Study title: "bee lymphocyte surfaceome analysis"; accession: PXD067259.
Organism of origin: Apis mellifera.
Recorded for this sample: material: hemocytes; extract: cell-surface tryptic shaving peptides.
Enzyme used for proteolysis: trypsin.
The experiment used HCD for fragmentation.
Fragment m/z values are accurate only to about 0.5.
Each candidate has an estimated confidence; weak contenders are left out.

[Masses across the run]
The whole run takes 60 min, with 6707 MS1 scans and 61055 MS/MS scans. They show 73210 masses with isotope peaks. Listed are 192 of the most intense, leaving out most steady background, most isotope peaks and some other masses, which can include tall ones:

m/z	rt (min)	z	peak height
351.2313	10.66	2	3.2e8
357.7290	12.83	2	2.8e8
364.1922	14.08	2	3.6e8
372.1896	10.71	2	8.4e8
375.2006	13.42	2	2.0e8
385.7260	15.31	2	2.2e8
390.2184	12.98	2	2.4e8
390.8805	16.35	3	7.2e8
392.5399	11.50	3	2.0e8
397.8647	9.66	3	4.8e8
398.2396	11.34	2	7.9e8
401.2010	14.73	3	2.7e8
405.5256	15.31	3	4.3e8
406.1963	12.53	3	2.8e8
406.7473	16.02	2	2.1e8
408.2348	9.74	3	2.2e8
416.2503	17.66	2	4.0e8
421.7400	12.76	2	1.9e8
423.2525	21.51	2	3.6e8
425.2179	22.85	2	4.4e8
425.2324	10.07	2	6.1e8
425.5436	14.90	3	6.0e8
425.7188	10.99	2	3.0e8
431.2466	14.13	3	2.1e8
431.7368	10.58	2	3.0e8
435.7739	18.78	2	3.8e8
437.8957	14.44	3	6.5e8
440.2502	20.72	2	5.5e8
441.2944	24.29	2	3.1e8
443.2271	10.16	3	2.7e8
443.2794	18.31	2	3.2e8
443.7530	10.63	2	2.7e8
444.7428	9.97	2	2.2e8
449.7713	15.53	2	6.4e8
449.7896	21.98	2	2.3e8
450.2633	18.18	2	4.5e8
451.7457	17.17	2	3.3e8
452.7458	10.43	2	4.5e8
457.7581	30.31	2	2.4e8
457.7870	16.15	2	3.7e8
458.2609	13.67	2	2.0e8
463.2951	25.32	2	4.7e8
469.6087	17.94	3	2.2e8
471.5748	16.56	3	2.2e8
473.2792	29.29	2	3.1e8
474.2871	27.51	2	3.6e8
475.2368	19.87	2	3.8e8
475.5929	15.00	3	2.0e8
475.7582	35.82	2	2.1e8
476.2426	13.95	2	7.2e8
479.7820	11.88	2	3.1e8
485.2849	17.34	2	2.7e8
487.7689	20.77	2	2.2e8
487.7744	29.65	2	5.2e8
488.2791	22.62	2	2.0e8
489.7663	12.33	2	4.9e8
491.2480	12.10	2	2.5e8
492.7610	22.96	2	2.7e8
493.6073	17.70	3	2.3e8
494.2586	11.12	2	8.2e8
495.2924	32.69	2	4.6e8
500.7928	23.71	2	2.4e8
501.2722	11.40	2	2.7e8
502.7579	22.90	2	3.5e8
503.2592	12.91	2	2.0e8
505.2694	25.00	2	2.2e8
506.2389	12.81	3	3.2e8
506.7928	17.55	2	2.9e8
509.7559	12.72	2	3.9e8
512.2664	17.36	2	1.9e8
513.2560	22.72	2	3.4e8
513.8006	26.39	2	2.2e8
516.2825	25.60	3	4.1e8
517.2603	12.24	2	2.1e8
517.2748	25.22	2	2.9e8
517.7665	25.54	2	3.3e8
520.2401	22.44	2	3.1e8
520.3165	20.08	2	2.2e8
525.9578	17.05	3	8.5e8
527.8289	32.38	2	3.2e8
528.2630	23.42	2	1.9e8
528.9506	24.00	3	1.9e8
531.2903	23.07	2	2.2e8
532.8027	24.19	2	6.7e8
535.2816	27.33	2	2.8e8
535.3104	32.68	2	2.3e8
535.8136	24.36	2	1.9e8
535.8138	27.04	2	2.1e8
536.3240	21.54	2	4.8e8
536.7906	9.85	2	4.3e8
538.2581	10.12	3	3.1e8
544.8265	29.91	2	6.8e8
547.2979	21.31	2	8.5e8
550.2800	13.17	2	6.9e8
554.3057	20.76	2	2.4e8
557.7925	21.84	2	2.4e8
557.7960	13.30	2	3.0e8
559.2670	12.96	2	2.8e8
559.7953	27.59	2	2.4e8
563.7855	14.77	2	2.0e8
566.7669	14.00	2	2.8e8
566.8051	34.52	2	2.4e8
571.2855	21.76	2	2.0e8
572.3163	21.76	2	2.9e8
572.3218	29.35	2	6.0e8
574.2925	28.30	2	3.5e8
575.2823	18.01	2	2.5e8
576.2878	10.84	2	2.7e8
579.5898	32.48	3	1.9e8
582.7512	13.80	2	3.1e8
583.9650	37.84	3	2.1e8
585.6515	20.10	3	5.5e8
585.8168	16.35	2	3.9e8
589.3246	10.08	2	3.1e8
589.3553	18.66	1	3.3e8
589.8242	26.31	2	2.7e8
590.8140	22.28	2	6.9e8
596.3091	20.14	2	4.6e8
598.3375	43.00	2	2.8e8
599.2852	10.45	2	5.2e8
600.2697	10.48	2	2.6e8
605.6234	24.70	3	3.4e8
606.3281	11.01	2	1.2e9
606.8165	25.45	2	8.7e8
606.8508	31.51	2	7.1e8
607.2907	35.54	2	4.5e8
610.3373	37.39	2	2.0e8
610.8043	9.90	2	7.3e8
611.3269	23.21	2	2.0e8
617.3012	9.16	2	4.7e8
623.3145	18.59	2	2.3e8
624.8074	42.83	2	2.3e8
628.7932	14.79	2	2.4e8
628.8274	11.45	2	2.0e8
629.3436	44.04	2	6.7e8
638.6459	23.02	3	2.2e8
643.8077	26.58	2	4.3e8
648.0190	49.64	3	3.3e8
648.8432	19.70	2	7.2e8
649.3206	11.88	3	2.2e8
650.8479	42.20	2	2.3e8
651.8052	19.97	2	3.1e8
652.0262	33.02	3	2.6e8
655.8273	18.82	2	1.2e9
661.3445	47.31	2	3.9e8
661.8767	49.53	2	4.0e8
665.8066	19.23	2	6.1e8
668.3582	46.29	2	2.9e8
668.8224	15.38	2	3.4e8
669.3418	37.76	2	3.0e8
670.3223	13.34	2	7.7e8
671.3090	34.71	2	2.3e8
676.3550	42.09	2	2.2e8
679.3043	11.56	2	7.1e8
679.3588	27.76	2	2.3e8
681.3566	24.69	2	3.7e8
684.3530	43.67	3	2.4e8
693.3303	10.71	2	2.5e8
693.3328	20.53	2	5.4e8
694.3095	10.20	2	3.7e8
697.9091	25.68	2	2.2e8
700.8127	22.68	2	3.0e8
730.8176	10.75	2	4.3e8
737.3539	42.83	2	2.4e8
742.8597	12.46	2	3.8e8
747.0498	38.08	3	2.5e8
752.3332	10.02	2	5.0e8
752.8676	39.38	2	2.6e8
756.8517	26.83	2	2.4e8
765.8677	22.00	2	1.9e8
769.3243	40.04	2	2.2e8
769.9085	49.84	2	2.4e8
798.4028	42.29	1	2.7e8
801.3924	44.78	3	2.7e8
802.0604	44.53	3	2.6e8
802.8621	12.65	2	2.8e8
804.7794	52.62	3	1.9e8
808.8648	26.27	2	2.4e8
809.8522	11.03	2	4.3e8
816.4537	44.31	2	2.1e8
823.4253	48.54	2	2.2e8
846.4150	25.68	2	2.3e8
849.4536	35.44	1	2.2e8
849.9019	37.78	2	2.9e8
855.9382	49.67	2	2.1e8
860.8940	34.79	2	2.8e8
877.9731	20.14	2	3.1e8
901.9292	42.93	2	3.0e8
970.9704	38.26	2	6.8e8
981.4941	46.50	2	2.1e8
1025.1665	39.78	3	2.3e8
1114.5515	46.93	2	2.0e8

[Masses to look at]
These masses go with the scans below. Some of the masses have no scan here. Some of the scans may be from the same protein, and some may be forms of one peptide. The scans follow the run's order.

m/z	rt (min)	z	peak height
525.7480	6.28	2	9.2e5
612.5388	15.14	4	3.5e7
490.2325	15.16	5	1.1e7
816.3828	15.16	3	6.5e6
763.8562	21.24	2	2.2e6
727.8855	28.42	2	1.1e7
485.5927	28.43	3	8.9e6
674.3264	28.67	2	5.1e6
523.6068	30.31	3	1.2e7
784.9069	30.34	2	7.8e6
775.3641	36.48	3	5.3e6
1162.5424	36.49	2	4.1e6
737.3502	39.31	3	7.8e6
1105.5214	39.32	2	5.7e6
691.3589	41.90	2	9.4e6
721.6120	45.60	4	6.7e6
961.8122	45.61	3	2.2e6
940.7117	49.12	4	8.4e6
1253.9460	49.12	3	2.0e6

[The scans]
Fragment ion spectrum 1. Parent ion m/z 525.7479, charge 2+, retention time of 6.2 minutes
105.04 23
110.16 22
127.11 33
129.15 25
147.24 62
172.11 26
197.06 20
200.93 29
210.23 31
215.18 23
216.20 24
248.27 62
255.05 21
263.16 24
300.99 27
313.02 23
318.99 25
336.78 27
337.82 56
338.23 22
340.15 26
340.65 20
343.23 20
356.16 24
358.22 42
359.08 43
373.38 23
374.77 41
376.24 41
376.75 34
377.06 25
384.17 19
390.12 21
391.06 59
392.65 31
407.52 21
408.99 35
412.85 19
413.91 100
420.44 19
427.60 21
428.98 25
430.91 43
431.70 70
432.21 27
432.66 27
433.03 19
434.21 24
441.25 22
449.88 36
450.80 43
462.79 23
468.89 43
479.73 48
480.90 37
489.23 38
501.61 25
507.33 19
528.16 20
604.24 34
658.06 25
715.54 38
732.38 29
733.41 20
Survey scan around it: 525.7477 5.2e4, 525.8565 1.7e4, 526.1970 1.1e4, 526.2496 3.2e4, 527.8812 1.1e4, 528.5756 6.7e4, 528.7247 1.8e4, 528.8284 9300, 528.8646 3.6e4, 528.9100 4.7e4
Plausible peptides:
1. NGM(+15.99)QDIQTK | 99%
Fragment ions: 129.15: y1-H2O, 147.24: y1, 172.11: b2, 248.27: y2, 300.99: b3-H2O, 318.99: b3, 376.24: y3, 468.89: y8^2, 489.23: y4, 604.24: y5, 732.38: y6

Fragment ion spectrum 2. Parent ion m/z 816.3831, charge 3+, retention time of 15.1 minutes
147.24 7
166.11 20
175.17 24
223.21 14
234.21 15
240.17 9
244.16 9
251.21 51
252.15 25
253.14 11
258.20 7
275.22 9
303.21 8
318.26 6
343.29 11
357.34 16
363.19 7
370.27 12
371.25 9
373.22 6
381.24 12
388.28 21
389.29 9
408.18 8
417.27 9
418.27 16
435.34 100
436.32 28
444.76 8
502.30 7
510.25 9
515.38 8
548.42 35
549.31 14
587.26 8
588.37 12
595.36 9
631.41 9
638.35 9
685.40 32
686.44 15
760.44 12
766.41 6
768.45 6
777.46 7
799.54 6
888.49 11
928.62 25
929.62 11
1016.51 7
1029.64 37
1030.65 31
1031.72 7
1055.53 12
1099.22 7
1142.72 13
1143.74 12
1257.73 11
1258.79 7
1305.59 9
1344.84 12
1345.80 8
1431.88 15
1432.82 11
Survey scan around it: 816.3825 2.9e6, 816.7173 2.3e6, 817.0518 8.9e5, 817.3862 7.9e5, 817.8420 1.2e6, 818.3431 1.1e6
Plausible peptides:
1. IHHNEEQQSSDITNEHLPYR | 99%
Fragment ions: 175.17: y1, 223.21: a2, 251.21: b2, 343.29: y5^2, 370.27: b3-H2O, 388.28: b3, 417.27: y3-H2O, 418.27: y3-NH3, 435.34: y3, 436.32: y3 13C, 444.76: b7^2, 502.30: b4, 515.38: y8^2, 548.42: y4, 549.31: y4 13C, 588.37: b15^3, 631.41: b5, 685.40: y5, 686.44: y5 13C, 760.44: b6, 888.49: b7, 928.62: y7, 929.62: y7 13C, 1016.51: b8, 1029.64: y8, 1055.53: b18^2, 1099.22: y18^2, 1142.72: y9, 1143.74: y9 13C, 1257.73: y10, 1258.79: y10 13C, 1305.59: b11, 1344.84: y11, 1345.80: y11 13C, 1431.88: y12, 1432.82: y12 13C

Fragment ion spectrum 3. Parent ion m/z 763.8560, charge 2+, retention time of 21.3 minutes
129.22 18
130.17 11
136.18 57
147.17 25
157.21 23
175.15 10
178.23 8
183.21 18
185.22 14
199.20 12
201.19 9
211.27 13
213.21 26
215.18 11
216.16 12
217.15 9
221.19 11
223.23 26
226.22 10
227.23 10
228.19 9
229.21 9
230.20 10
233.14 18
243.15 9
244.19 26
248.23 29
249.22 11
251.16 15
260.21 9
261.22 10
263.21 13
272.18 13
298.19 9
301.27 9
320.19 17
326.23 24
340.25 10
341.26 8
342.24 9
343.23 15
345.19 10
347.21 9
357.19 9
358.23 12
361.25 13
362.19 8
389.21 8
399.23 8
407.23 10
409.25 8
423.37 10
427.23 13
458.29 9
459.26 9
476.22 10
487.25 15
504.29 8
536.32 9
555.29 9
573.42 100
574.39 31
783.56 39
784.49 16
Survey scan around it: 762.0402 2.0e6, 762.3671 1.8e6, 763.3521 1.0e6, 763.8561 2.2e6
Plausible peptides:
1. YSSSDGM(+15.99)PIPDITK | 99%
Fragment ions: 147.17: y1, 223.23: a2, 230.20: y2-H2O, 233.14: b2-H2O, 248.23: y2, 251.16: b2, 320.19: b3-H2O, 361.25: y3, 407.23: b4-H2O, 458.29: y4-H2O, 476.22: y4, 573.42: y5, 574.39: y5 13C, 783.56: y7, 784.49: y7 13C

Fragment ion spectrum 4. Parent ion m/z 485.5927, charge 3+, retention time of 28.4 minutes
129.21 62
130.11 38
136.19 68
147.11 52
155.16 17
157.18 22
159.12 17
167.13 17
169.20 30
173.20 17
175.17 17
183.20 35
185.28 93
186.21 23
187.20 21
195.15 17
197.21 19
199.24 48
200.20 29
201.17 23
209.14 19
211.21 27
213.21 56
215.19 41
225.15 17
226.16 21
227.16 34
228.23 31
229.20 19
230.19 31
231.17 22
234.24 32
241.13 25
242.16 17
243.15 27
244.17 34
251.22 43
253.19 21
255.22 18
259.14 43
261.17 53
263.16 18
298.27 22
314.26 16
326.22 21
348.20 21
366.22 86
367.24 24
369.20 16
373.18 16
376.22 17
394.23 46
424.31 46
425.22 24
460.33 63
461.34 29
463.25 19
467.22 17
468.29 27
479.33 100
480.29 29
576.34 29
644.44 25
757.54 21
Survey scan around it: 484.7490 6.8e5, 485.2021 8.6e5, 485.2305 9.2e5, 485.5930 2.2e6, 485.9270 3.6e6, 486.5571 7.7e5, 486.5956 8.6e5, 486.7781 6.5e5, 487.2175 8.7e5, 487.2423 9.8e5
Plausible peptides:
1. IHDLPIDNIYNK | 99%
Fragment ions: 136.19: imm. Y, 147.11: y1, 243.15: y2-H2O, 251.22: b2, 261.17: y2, 326.22: y5^2, 348.20: b3-H2O, 366.22: b3, 367.24: b3 13C, 424.31: y3, 479.33: b4, 480.29: b4 13C, 576.34: b5

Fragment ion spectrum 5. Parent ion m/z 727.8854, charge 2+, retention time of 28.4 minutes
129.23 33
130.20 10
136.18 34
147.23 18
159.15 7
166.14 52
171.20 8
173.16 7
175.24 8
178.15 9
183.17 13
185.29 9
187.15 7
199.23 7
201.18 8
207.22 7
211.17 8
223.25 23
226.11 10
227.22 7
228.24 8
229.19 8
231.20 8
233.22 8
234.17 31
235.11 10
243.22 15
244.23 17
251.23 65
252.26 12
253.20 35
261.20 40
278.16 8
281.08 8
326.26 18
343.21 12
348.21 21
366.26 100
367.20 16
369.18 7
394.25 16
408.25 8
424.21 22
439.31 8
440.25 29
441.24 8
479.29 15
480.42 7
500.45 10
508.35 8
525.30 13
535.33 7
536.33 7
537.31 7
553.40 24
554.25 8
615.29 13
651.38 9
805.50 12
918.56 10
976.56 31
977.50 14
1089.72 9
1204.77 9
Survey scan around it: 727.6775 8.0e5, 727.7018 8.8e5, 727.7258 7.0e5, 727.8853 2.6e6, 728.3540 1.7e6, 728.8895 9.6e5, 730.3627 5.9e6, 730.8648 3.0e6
Same neutral mass as scan 4, in a different charge state and at about the same time. Shared peaks include that scan's b2, b3, b4, y1, y2 and y3.
Plausible peptides:
1. IHDLPIDNIYNK | 99%
Fragment ions: 129.23: y1-H2O, 136.18: imm. Y, 147.23: y1, 223.25: a2, 233.22: b2-H2O, 243.22: y2-H2O, 244.23: y2-NH3, 251.23: b2, 261.20: y2, 348.21: b3-H2O, 366.26: b3, 367.20: b3 13C, 424.21: y3, 440.25: y7^2, 479.29: b4, 537.31: y4, 651.38: y5, 918.56: b8, 976.56: y8, 977.50: y8 13C, 1089.72: y9, 1204.77: y10

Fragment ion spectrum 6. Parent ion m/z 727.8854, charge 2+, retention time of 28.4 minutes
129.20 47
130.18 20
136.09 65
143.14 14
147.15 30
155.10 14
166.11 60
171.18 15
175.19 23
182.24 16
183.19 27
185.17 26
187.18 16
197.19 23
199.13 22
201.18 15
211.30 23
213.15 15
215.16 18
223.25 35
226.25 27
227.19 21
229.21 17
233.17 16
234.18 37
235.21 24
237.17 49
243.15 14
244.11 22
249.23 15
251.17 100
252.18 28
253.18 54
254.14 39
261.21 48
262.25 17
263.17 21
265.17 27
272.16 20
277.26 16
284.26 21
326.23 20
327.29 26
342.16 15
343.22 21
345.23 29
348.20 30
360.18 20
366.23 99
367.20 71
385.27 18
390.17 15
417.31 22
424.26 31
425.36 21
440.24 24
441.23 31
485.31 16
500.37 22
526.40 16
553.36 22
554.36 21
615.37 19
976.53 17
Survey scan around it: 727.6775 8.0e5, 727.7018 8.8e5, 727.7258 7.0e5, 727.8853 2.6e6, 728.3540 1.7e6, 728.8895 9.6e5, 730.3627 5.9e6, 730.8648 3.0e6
Same precursor as scan 5 and at about the same time. The peaks in common include that scan's b2, b3, y1, y2, y3, y7^2 and y8.
Plausible peptides:
1. IHDLPIDNIYNK | 99%
Fragment ions: 129.20: y1-H2O, 136.09: imm. Y, 147.15: y1, 223.25: a2, 233.17: b2-H2O, 243.15: y2-H2O, 251.17: b2, 261.21: y2, 348.20: b3-H2O, 366.23: b3, 424.26: y3, 440.24: y7^2, 976.53: y8

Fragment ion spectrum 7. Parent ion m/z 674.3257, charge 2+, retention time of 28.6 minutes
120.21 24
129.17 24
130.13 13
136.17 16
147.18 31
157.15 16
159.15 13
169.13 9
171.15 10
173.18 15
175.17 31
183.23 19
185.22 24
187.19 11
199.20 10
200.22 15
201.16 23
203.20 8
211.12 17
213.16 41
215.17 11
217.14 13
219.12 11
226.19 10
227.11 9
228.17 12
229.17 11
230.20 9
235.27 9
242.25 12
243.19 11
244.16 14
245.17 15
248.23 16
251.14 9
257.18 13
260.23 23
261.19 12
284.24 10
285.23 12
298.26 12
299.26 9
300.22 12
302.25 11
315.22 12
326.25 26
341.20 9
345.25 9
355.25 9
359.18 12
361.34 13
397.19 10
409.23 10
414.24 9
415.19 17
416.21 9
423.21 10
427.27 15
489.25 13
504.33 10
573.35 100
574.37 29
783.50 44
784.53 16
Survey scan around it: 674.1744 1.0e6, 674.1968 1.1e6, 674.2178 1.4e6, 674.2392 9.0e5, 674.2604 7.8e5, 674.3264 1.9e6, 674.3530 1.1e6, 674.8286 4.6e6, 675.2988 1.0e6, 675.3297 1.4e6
Against scan 3, the neutral mass is about 179.06 Da lighter. The peaks in common include scan 3's y2, y3, y5 and y7.
Plausible peptides:
1. SSSDGMPIPDITK | 99%
Fragment ions: 129.17: y1-H2O, 147.18: y1 or a2, 157.15: b2-H2O, 175.17: b2, 244.16: b3-H2O, 248.23: y2, 359.18: b4-H2O, 361.34: y3, 573.35: y5, 574.37: y5 13C, 783.50: y7, 784.53: y7 13C

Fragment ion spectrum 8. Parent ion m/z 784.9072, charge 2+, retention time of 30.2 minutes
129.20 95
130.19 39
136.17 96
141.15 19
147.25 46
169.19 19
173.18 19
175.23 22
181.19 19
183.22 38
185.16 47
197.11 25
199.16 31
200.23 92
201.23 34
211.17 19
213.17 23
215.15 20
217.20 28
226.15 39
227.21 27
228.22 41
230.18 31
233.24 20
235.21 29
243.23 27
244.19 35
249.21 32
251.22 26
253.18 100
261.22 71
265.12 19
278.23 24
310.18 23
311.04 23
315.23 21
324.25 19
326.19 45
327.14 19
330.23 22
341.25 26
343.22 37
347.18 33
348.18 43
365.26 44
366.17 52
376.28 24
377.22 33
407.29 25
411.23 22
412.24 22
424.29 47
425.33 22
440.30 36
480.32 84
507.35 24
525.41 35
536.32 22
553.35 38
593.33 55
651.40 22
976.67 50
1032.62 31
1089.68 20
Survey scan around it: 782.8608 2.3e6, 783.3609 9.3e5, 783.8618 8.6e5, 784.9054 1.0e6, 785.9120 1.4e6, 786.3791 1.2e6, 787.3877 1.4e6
Relative to scan 4, the neutral mass is about 114.04 Da heavier. Recurring here: that scan's y1, y2 and y3. Moved by the same mass: scan 4's b2 to 365.26 (b3 here), b3 to 480.32 (b4 here), b4 to 593.33 (b5 here).
Plausible peptides:
1. NIHDLPIDNIYNK | 99%
Fragment ions: 129.20: y1-H2O, 136.17: imm. Y, 147.25: y1, 200.23: a2, 211.17: b2-NH3, 228.22: b2, 243.23: y2-H2O, 261.22: y2, 347.18: b3-H2O, 365.26: b3, 407.29: y3-NH3, 424.29: y3, 440.30: y7^2, 480.32: b4, 593.33: b5, 651.40: y5, 976.67: y8, 1032.62: b9, 1089.68: y9

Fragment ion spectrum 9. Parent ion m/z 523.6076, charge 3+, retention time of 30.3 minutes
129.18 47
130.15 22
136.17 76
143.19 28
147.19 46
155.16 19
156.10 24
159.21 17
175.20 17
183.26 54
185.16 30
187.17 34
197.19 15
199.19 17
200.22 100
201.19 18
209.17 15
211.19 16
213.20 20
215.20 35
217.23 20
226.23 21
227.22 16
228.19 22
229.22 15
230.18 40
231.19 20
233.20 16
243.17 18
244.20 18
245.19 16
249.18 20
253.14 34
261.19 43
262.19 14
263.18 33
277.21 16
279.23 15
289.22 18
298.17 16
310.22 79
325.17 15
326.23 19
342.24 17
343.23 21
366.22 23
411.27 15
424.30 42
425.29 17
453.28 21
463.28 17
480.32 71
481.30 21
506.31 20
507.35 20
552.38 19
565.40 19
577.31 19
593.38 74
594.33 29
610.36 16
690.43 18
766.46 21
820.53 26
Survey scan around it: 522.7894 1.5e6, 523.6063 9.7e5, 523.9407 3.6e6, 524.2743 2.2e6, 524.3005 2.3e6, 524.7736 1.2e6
Same neutral mass as scan 8, in a different charge state and at about the same time. Shared peaks include that scan's b2, b4, b5, y1, y2 and y3.
Plausible peptides:
1. NIHDLPIDNIYNK | 99%
Fragment ions: 129.18: y1-H2O, 136.17: imm. Y, 147.19: y1, 183.26: b3^2, 200.22: a2, 211.19: b2-NH3, 228.19: b2, 243.17: y2-H2O, 261.19: y2, 424.30: y3, 425.29: y3 13C, 463.28: b4-NH3, 480.32: b4, 481.30: b4 13C, 593.38: b5, 594.33: b5 13C, 690.43: b6, 766.46: y6

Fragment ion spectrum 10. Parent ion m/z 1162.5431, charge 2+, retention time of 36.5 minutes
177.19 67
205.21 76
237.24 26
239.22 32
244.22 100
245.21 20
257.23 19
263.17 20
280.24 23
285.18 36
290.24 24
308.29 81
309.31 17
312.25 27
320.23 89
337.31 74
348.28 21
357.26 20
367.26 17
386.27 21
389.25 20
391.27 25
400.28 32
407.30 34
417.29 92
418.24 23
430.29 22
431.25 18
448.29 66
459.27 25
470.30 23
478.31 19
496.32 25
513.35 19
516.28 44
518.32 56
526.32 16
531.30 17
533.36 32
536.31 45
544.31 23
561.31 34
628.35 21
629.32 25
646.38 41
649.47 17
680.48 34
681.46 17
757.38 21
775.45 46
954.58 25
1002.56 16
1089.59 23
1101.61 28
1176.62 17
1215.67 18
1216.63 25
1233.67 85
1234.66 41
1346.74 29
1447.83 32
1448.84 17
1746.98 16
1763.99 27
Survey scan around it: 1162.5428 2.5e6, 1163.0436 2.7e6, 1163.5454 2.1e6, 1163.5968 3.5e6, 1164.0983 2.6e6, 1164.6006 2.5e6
Plausible peptides:
1. GFDQISTQTIGSSNIEQTHFN | 99%
Fragment ions: 177.19: a2, 205.21: b2, 263.17: y2-NH3, 280.24: y2, 320.23: b3, 400.28: y3-NH3, 417.29: y3, 418.24: y3 13C, 430.29: b4-H2O, 448.29: b4, 518.32: y4, 533.36: a5, 544.31: b5-NH3, 561.31: b5, 628.35: y5-H2O, 629.32: y5-NH3, 646.38: y5, 757.38: y6-H2O, 775.45: y6, 1002.56: y8, 1089.59: y9, 1176.62: y10, 1215.67: y11-H2O, 1216.63: y11-NH3, 1233.67: y11, 1234.66: y11 13C, 1346.74: y12, 1447.83: y13, 1448.84: y13 13C, 1746.98: y16-NH3, 1763.99: y16

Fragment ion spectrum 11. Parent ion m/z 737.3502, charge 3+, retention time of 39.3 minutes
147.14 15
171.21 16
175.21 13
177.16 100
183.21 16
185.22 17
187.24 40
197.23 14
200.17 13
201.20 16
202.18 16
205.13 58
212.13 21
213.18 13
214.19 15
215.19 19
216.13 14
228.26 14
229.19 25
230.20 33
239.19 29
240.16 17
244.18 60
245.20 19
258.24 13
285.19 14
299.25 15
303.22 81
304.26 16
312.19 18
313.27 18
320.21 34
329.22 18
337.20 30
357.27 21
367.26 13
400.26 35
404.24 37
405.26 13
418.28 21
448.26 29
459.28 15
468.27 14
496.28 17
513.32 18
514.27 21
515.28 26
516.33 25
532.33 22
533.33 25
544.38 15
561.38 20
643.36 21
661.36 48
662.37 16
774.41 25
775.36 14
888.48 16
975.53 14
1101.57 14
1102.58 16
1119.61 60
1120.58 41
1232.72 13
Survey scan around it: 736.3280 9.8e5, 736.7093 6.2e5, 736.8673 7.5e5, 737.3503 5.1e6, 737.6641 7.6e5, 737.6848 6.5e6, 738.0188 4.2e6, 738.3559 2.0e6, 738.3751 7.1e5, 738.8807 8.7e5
Relative to scan 10, this peptide measures about 114.04 Da lighter. Recurring here: that scan's b2, b3, b4 and b5. Shifted by that mass: that scan's y3 to 303.22 (y2 here), y4 to 404.24 (y3 here), y5 to 532.33 (y4 here), y6 to 661.36 (y5 here), y8 to 888.48 (y7 here).
Plausible peptides:
1. GFDQISTQTIGSSNIEQTHF | 99%
Fragment ions: 177.16: a2, 187.24: b2-H2O, 205.13: b2, 285.19: y2-H2O, 303.22: y2, 320.21: b3, 404.24: y3, 405.26: y3 13C, 448.26: b4, 514.27: y4-H2O, 515.28: y4-NH3, 532.33: y4, 533.33: a5, 561.38: b5, 643.36: y5-H2O, 661.36: y5, 662.37: y5 13C, 774.41: y6, 775.36: y6 13C, 888.48: y7, 975.53: y8, 1101.57: y10-H2O, 1102.58: y10-NH3, 1119.61: y10, 1120.58: y10 13C, 1232.72: y11

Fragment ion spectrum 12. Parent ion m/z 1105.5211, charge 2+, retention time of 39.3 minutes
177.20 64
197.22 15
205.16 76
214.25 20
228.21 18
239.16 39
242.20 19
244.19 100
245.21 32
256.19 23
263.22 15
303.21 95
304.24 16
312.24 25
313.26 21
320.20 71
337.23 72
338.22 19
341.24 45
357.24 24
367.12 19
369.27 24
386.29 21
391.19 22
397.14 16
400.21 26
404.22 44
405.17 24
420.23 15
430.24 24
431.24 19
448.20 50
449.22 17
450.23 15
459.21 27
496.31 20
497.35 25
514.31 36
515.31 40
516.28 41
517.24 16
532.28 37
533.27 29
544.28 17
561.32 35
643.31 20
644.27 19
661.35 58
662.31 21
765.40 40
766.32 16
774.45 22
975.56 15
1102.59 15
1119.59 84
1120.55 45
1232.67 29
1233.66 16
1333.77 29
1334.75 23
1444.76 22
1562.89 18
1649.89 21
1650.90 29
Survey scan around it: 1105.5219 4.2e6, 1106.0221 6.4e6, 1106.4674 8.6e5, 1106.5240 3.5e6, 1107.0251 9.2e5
The same neutral mass as scan 11, at another charge and at about the same time. Recurring here: that scan's y2, y3, y4, y5, y6, y8, y10 and y11.
Plausible peptides:
1. GFDQISTQTIGSSNIEQTHF | 99%
Fragment ions: 177.20: a2, 205.16: b2, 303.21: y2, 320.20: b3, 386.29: y3-H2O, 404.22: y3, 420.23: a4, 430.24: b4-H2O, 448.20: b4, 449.22: b4 13C, 514.31: y4-H2O, 515.31: y4-NH3, 532.28: y4, 544.28: b5-NH3, 561.32: b5, 643.31: y5-H2O, 661.35: y5, 662.31: y5 13C, 774.45: y6, 975.56: y8, 1102.59: y10-NH3, 1119.59: y10, 1120.55: y10 13C, 1232.67: y11, 1233.66: y11 13C, 1333.77: y12, 1334.75: y12 13C, 1444.76: y13-NH3, 1562.89: y14, 1649.89: y15, 1650.90: a16

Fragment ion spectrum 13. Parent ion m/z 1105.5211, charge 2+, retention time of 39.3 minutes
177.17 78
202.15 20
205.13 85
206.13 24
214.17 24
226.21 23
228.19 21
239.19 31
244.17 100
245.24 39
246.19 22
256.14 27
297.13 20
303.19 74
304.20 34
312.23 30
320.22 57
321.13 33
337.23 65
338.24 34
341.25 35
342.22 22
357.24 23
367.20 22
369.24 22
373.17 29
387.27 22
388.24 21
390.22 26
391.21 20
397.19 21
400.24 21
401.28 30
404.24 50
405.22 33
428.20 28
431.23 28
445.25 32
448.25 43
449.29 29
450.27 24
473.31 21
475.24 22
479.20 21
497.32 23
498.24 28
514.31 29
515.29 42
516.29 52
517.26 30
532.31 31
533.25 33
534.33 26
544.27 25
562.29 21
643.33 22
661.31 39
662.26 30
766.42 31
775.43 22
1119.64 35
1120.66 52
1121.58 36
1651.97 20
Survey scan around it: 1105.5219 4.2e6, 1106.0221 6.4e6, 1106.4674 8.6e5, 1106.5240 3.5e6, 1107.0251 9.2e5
Same precursor as scan 12 and at about the same time. Recurring here: that scan's b2, b3, b4, y2, y3, y4, y5 and y10.
Plausible peptides:
1. GFDQISTQTIGSSNIEQTHF | 90%
Fragment ions: 177.17: a2, 205.13: b2, 303.19: y2, 320.22: b3, 404.24: y3, 431.23: b4-NH3, 448.25: b4, 514.31: y4-H2O, 515.29: y4-NH3, 532.31: y4, 544.27: b5-NH3, 643.33: y5-H2O, 661.31: y5, 1119.64: y10

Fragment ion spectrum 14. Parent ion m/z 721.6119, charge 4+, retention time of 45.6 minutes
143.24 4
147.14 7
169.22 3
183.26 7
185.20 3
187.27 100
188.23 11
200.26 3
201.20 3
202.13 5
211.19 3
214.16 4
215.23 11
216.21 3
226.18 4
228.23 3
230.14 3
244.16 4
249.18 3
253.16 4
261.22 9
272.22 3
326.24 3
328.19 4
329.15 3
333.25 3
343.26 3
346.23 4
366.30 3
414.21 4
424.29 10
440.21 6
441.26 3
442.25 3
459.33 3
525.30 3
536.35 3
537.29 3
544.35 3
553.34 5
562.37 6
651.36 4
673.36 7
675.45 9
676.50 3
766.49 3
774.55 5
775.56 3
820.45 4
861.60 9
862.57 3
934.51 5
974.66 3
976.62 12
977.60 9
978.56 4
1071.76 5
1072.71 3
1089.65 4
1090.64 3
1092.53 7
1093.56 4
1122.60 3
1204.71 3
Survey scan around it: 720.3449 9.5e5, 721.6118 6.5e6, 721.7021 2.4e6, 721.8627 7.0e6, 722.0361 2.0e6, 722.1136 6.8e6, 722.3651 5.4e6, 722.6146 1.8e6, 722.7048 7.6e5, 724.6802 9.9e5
Compared with scan 9, the neutral mass is about 1314.62 Da heavier. Recurring here: scan 9's y1, y2, y3 and y6.
Plausible peptides:
1. TIGSSNIEQTHFNIHDLPIDNIYNK | 99%
Fragment ions: 147.14: y1, 187.27: a2, 215.23: b2, 261.22: y2, 272.22: b3, 326.24: y5^2, 424.29: y3, 537.29: y4, 651.36: y5, 673.36: b7, 766.49: y6, 861.60: y7-H2O, 976.62: y8, 1089.65: y9, 1090.64: y9 13C, 1204.71: y10

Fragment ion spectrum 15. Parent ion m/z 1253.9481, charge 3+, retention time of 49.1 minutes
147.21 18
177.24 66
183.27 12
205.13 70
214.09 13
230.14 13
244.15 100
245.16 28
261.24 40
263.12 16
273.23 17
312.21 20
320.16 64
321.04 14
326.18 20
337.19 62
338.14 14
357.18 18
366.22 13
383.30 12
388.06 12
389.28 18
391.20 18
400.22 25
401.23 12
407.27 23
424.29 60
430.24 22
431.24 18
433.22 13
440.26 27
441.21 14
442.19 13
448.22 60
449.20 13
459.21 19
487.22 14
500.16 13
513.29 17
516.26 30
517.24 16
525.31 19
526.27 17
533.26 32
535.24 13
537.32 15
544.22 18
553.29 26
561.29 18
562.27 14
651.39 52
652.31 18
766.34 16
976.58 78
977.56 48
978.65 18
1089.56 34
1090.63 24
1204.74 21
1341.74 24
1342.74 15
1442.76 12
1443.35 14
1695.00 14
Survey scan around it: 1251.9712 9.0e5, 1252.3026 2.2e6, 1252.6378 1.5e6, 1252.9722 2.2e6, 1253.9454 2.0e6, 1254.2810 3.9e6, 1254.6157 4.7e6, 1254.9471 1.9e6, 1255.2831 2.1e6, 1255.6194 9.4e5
Compared with scan 14, the neutral mass is about 876.40 Da heavier. Recurring here: that scan's y3, y4, y5, y5^2, y6, y8, y9 and y10.
Plausible peptides:
1. GFDQISTQTIGSSNIEQTHFNIHDLPIDNIYNK | 99%
Fragment ions: 147.21: y1, 177.24: a2, 205.13: b2, 244.15: y2-NH3, 261.24: y2, 320.16: b3, 326.18: y5^2, 407.27: y3-NH3, 424.29: y3, 430.24: b4-H2O, 440.26: y7^2, 448.22: b4, 449.20: b4 13C, 537.32: y4, 544.22: b5-NH3, 561.29: b5, 651.39: y5, 652.31: y5 13C, 766.34: y6, 976.58: y8, 1089.56: y9, 1090.63: y9 13C, 1204.74: y10, 1341.74: y11, 1342.74: y11 13C

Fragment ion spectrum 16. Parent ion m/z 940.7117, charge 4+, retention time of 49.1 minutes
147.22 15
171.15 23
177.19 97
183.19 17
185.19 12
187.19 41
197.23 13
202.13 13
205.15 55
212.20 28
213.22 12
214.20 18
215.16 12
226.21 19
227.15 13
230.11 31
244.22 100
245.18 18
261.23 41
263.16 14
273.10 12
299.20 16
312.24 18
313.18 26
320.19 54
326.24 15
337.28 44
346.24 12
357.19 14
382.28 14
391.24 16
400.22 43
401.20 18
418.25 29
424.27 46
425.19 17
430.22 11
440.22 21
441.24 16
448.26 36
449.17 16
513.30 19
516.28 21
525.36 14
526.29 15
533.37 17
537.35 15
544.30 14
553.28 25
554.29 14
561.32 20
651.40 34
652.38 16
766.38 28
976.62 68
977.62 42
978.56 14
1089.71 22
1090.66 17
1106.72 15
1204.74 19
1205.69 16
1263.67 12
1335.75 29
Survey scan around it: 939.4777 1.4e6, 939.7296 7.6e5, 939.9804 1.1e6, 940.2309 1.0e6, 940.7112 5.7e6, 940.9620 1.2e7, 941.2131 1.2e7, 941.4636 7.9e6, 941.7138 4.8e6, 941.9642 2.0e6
The same neutral mass as scan 15, in a different charge state and at about the same time. The peaks in common include that scan's y3, y4, y5, y5^2, y6, y8, y9 and y10.
Plausible peptides:
1. GFDQISTQTIGSSNIEQTHFNIHDLPIDNIYNK | 99%
Fragment ions: 147.22: y1, 177.19: a2, 187.19: b2-H2O, 205.15: b2, 244.22: y2-NH3, 261.23: y2, 320.19: b3, 326.24: y5^2, 424.27: y3, 425.19: y3 13C, 430.22: b4-H2O, 448.26: b4, 533.37: a5, 537.35: y4, 544.30: b5-NH3, 561.32: b5, 651.40: y5, 652.38: y5 13C, 766.38: y6, 976.62: y8, 1089.71: y9, 1090.66: y9 13C, 1204.74: y10, 1205.69: y10 13C

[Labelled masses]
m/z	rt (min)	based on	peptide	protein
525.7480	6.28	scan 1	NGM(+15.99)QDIQTK	bap-1
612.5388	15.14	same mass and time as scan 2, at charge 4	IHHNEEQQSSDITNEHLPYR	bap-1
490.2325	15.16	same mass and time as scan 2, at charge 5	IHHNEEQQSSDITNEHLPYR	bap-1
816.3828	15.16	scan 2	IHHNEEQQSSDITNEHLPYR	bap-1
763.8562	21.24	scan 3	YSSSDGM(+15.99)PIPDITK	bap-1
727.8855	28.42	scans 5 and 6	IHDLPIDNIYNK	bap-1
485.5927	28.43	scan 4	IHDLPIDNIYNK	bap-1
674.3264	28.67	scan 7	SSSDGMPIPDITK	bap-1
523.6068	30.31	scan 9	NIHDLPIDNIYNK	bap-1
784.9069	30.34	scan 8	NIHDLPIDNIYNK	bap-1
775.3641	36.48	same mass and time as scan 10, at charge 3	GFDQISTQTIGSSNIEQTHFN	bap-1
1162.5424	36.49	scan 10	GFDQISTQTIGSSNIEQTHFN	bap-1
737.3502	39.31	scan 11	GFDQISTQTIGSSNIEQTHF	bap-1
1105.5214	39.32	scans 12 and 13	GFDQISTQTIGSSNIEQTHF	bap-1
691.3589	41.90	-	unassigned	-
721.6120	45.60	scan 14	TIGSSNIEQTHFNIHDLPIDNIYNK	bap-1
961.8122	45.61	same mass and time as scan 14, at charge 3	TIGSSNIEQTHFNIHDLPIDNIYNK	bap-1
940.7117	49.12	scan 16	GFDQISTQTIGSSNIEQTHFNIHDLPIDNIYNK	bap-1
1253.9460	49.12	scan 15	GFDQISTQTIGSSNIEQTHFNIHDLPIDNIYNK	bap-1

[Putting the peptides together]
- Scans 1, 2, 3, 4, 5, 6, 7, 8, 9, 10, 11, 12, 13, 14, 15 and 16: 10 peptides of Bee antiviral protein-1 (bap-1, A0A222LPT2). These scans cover residues 255-277, 288-320 and 336-355 of its 1511 residues.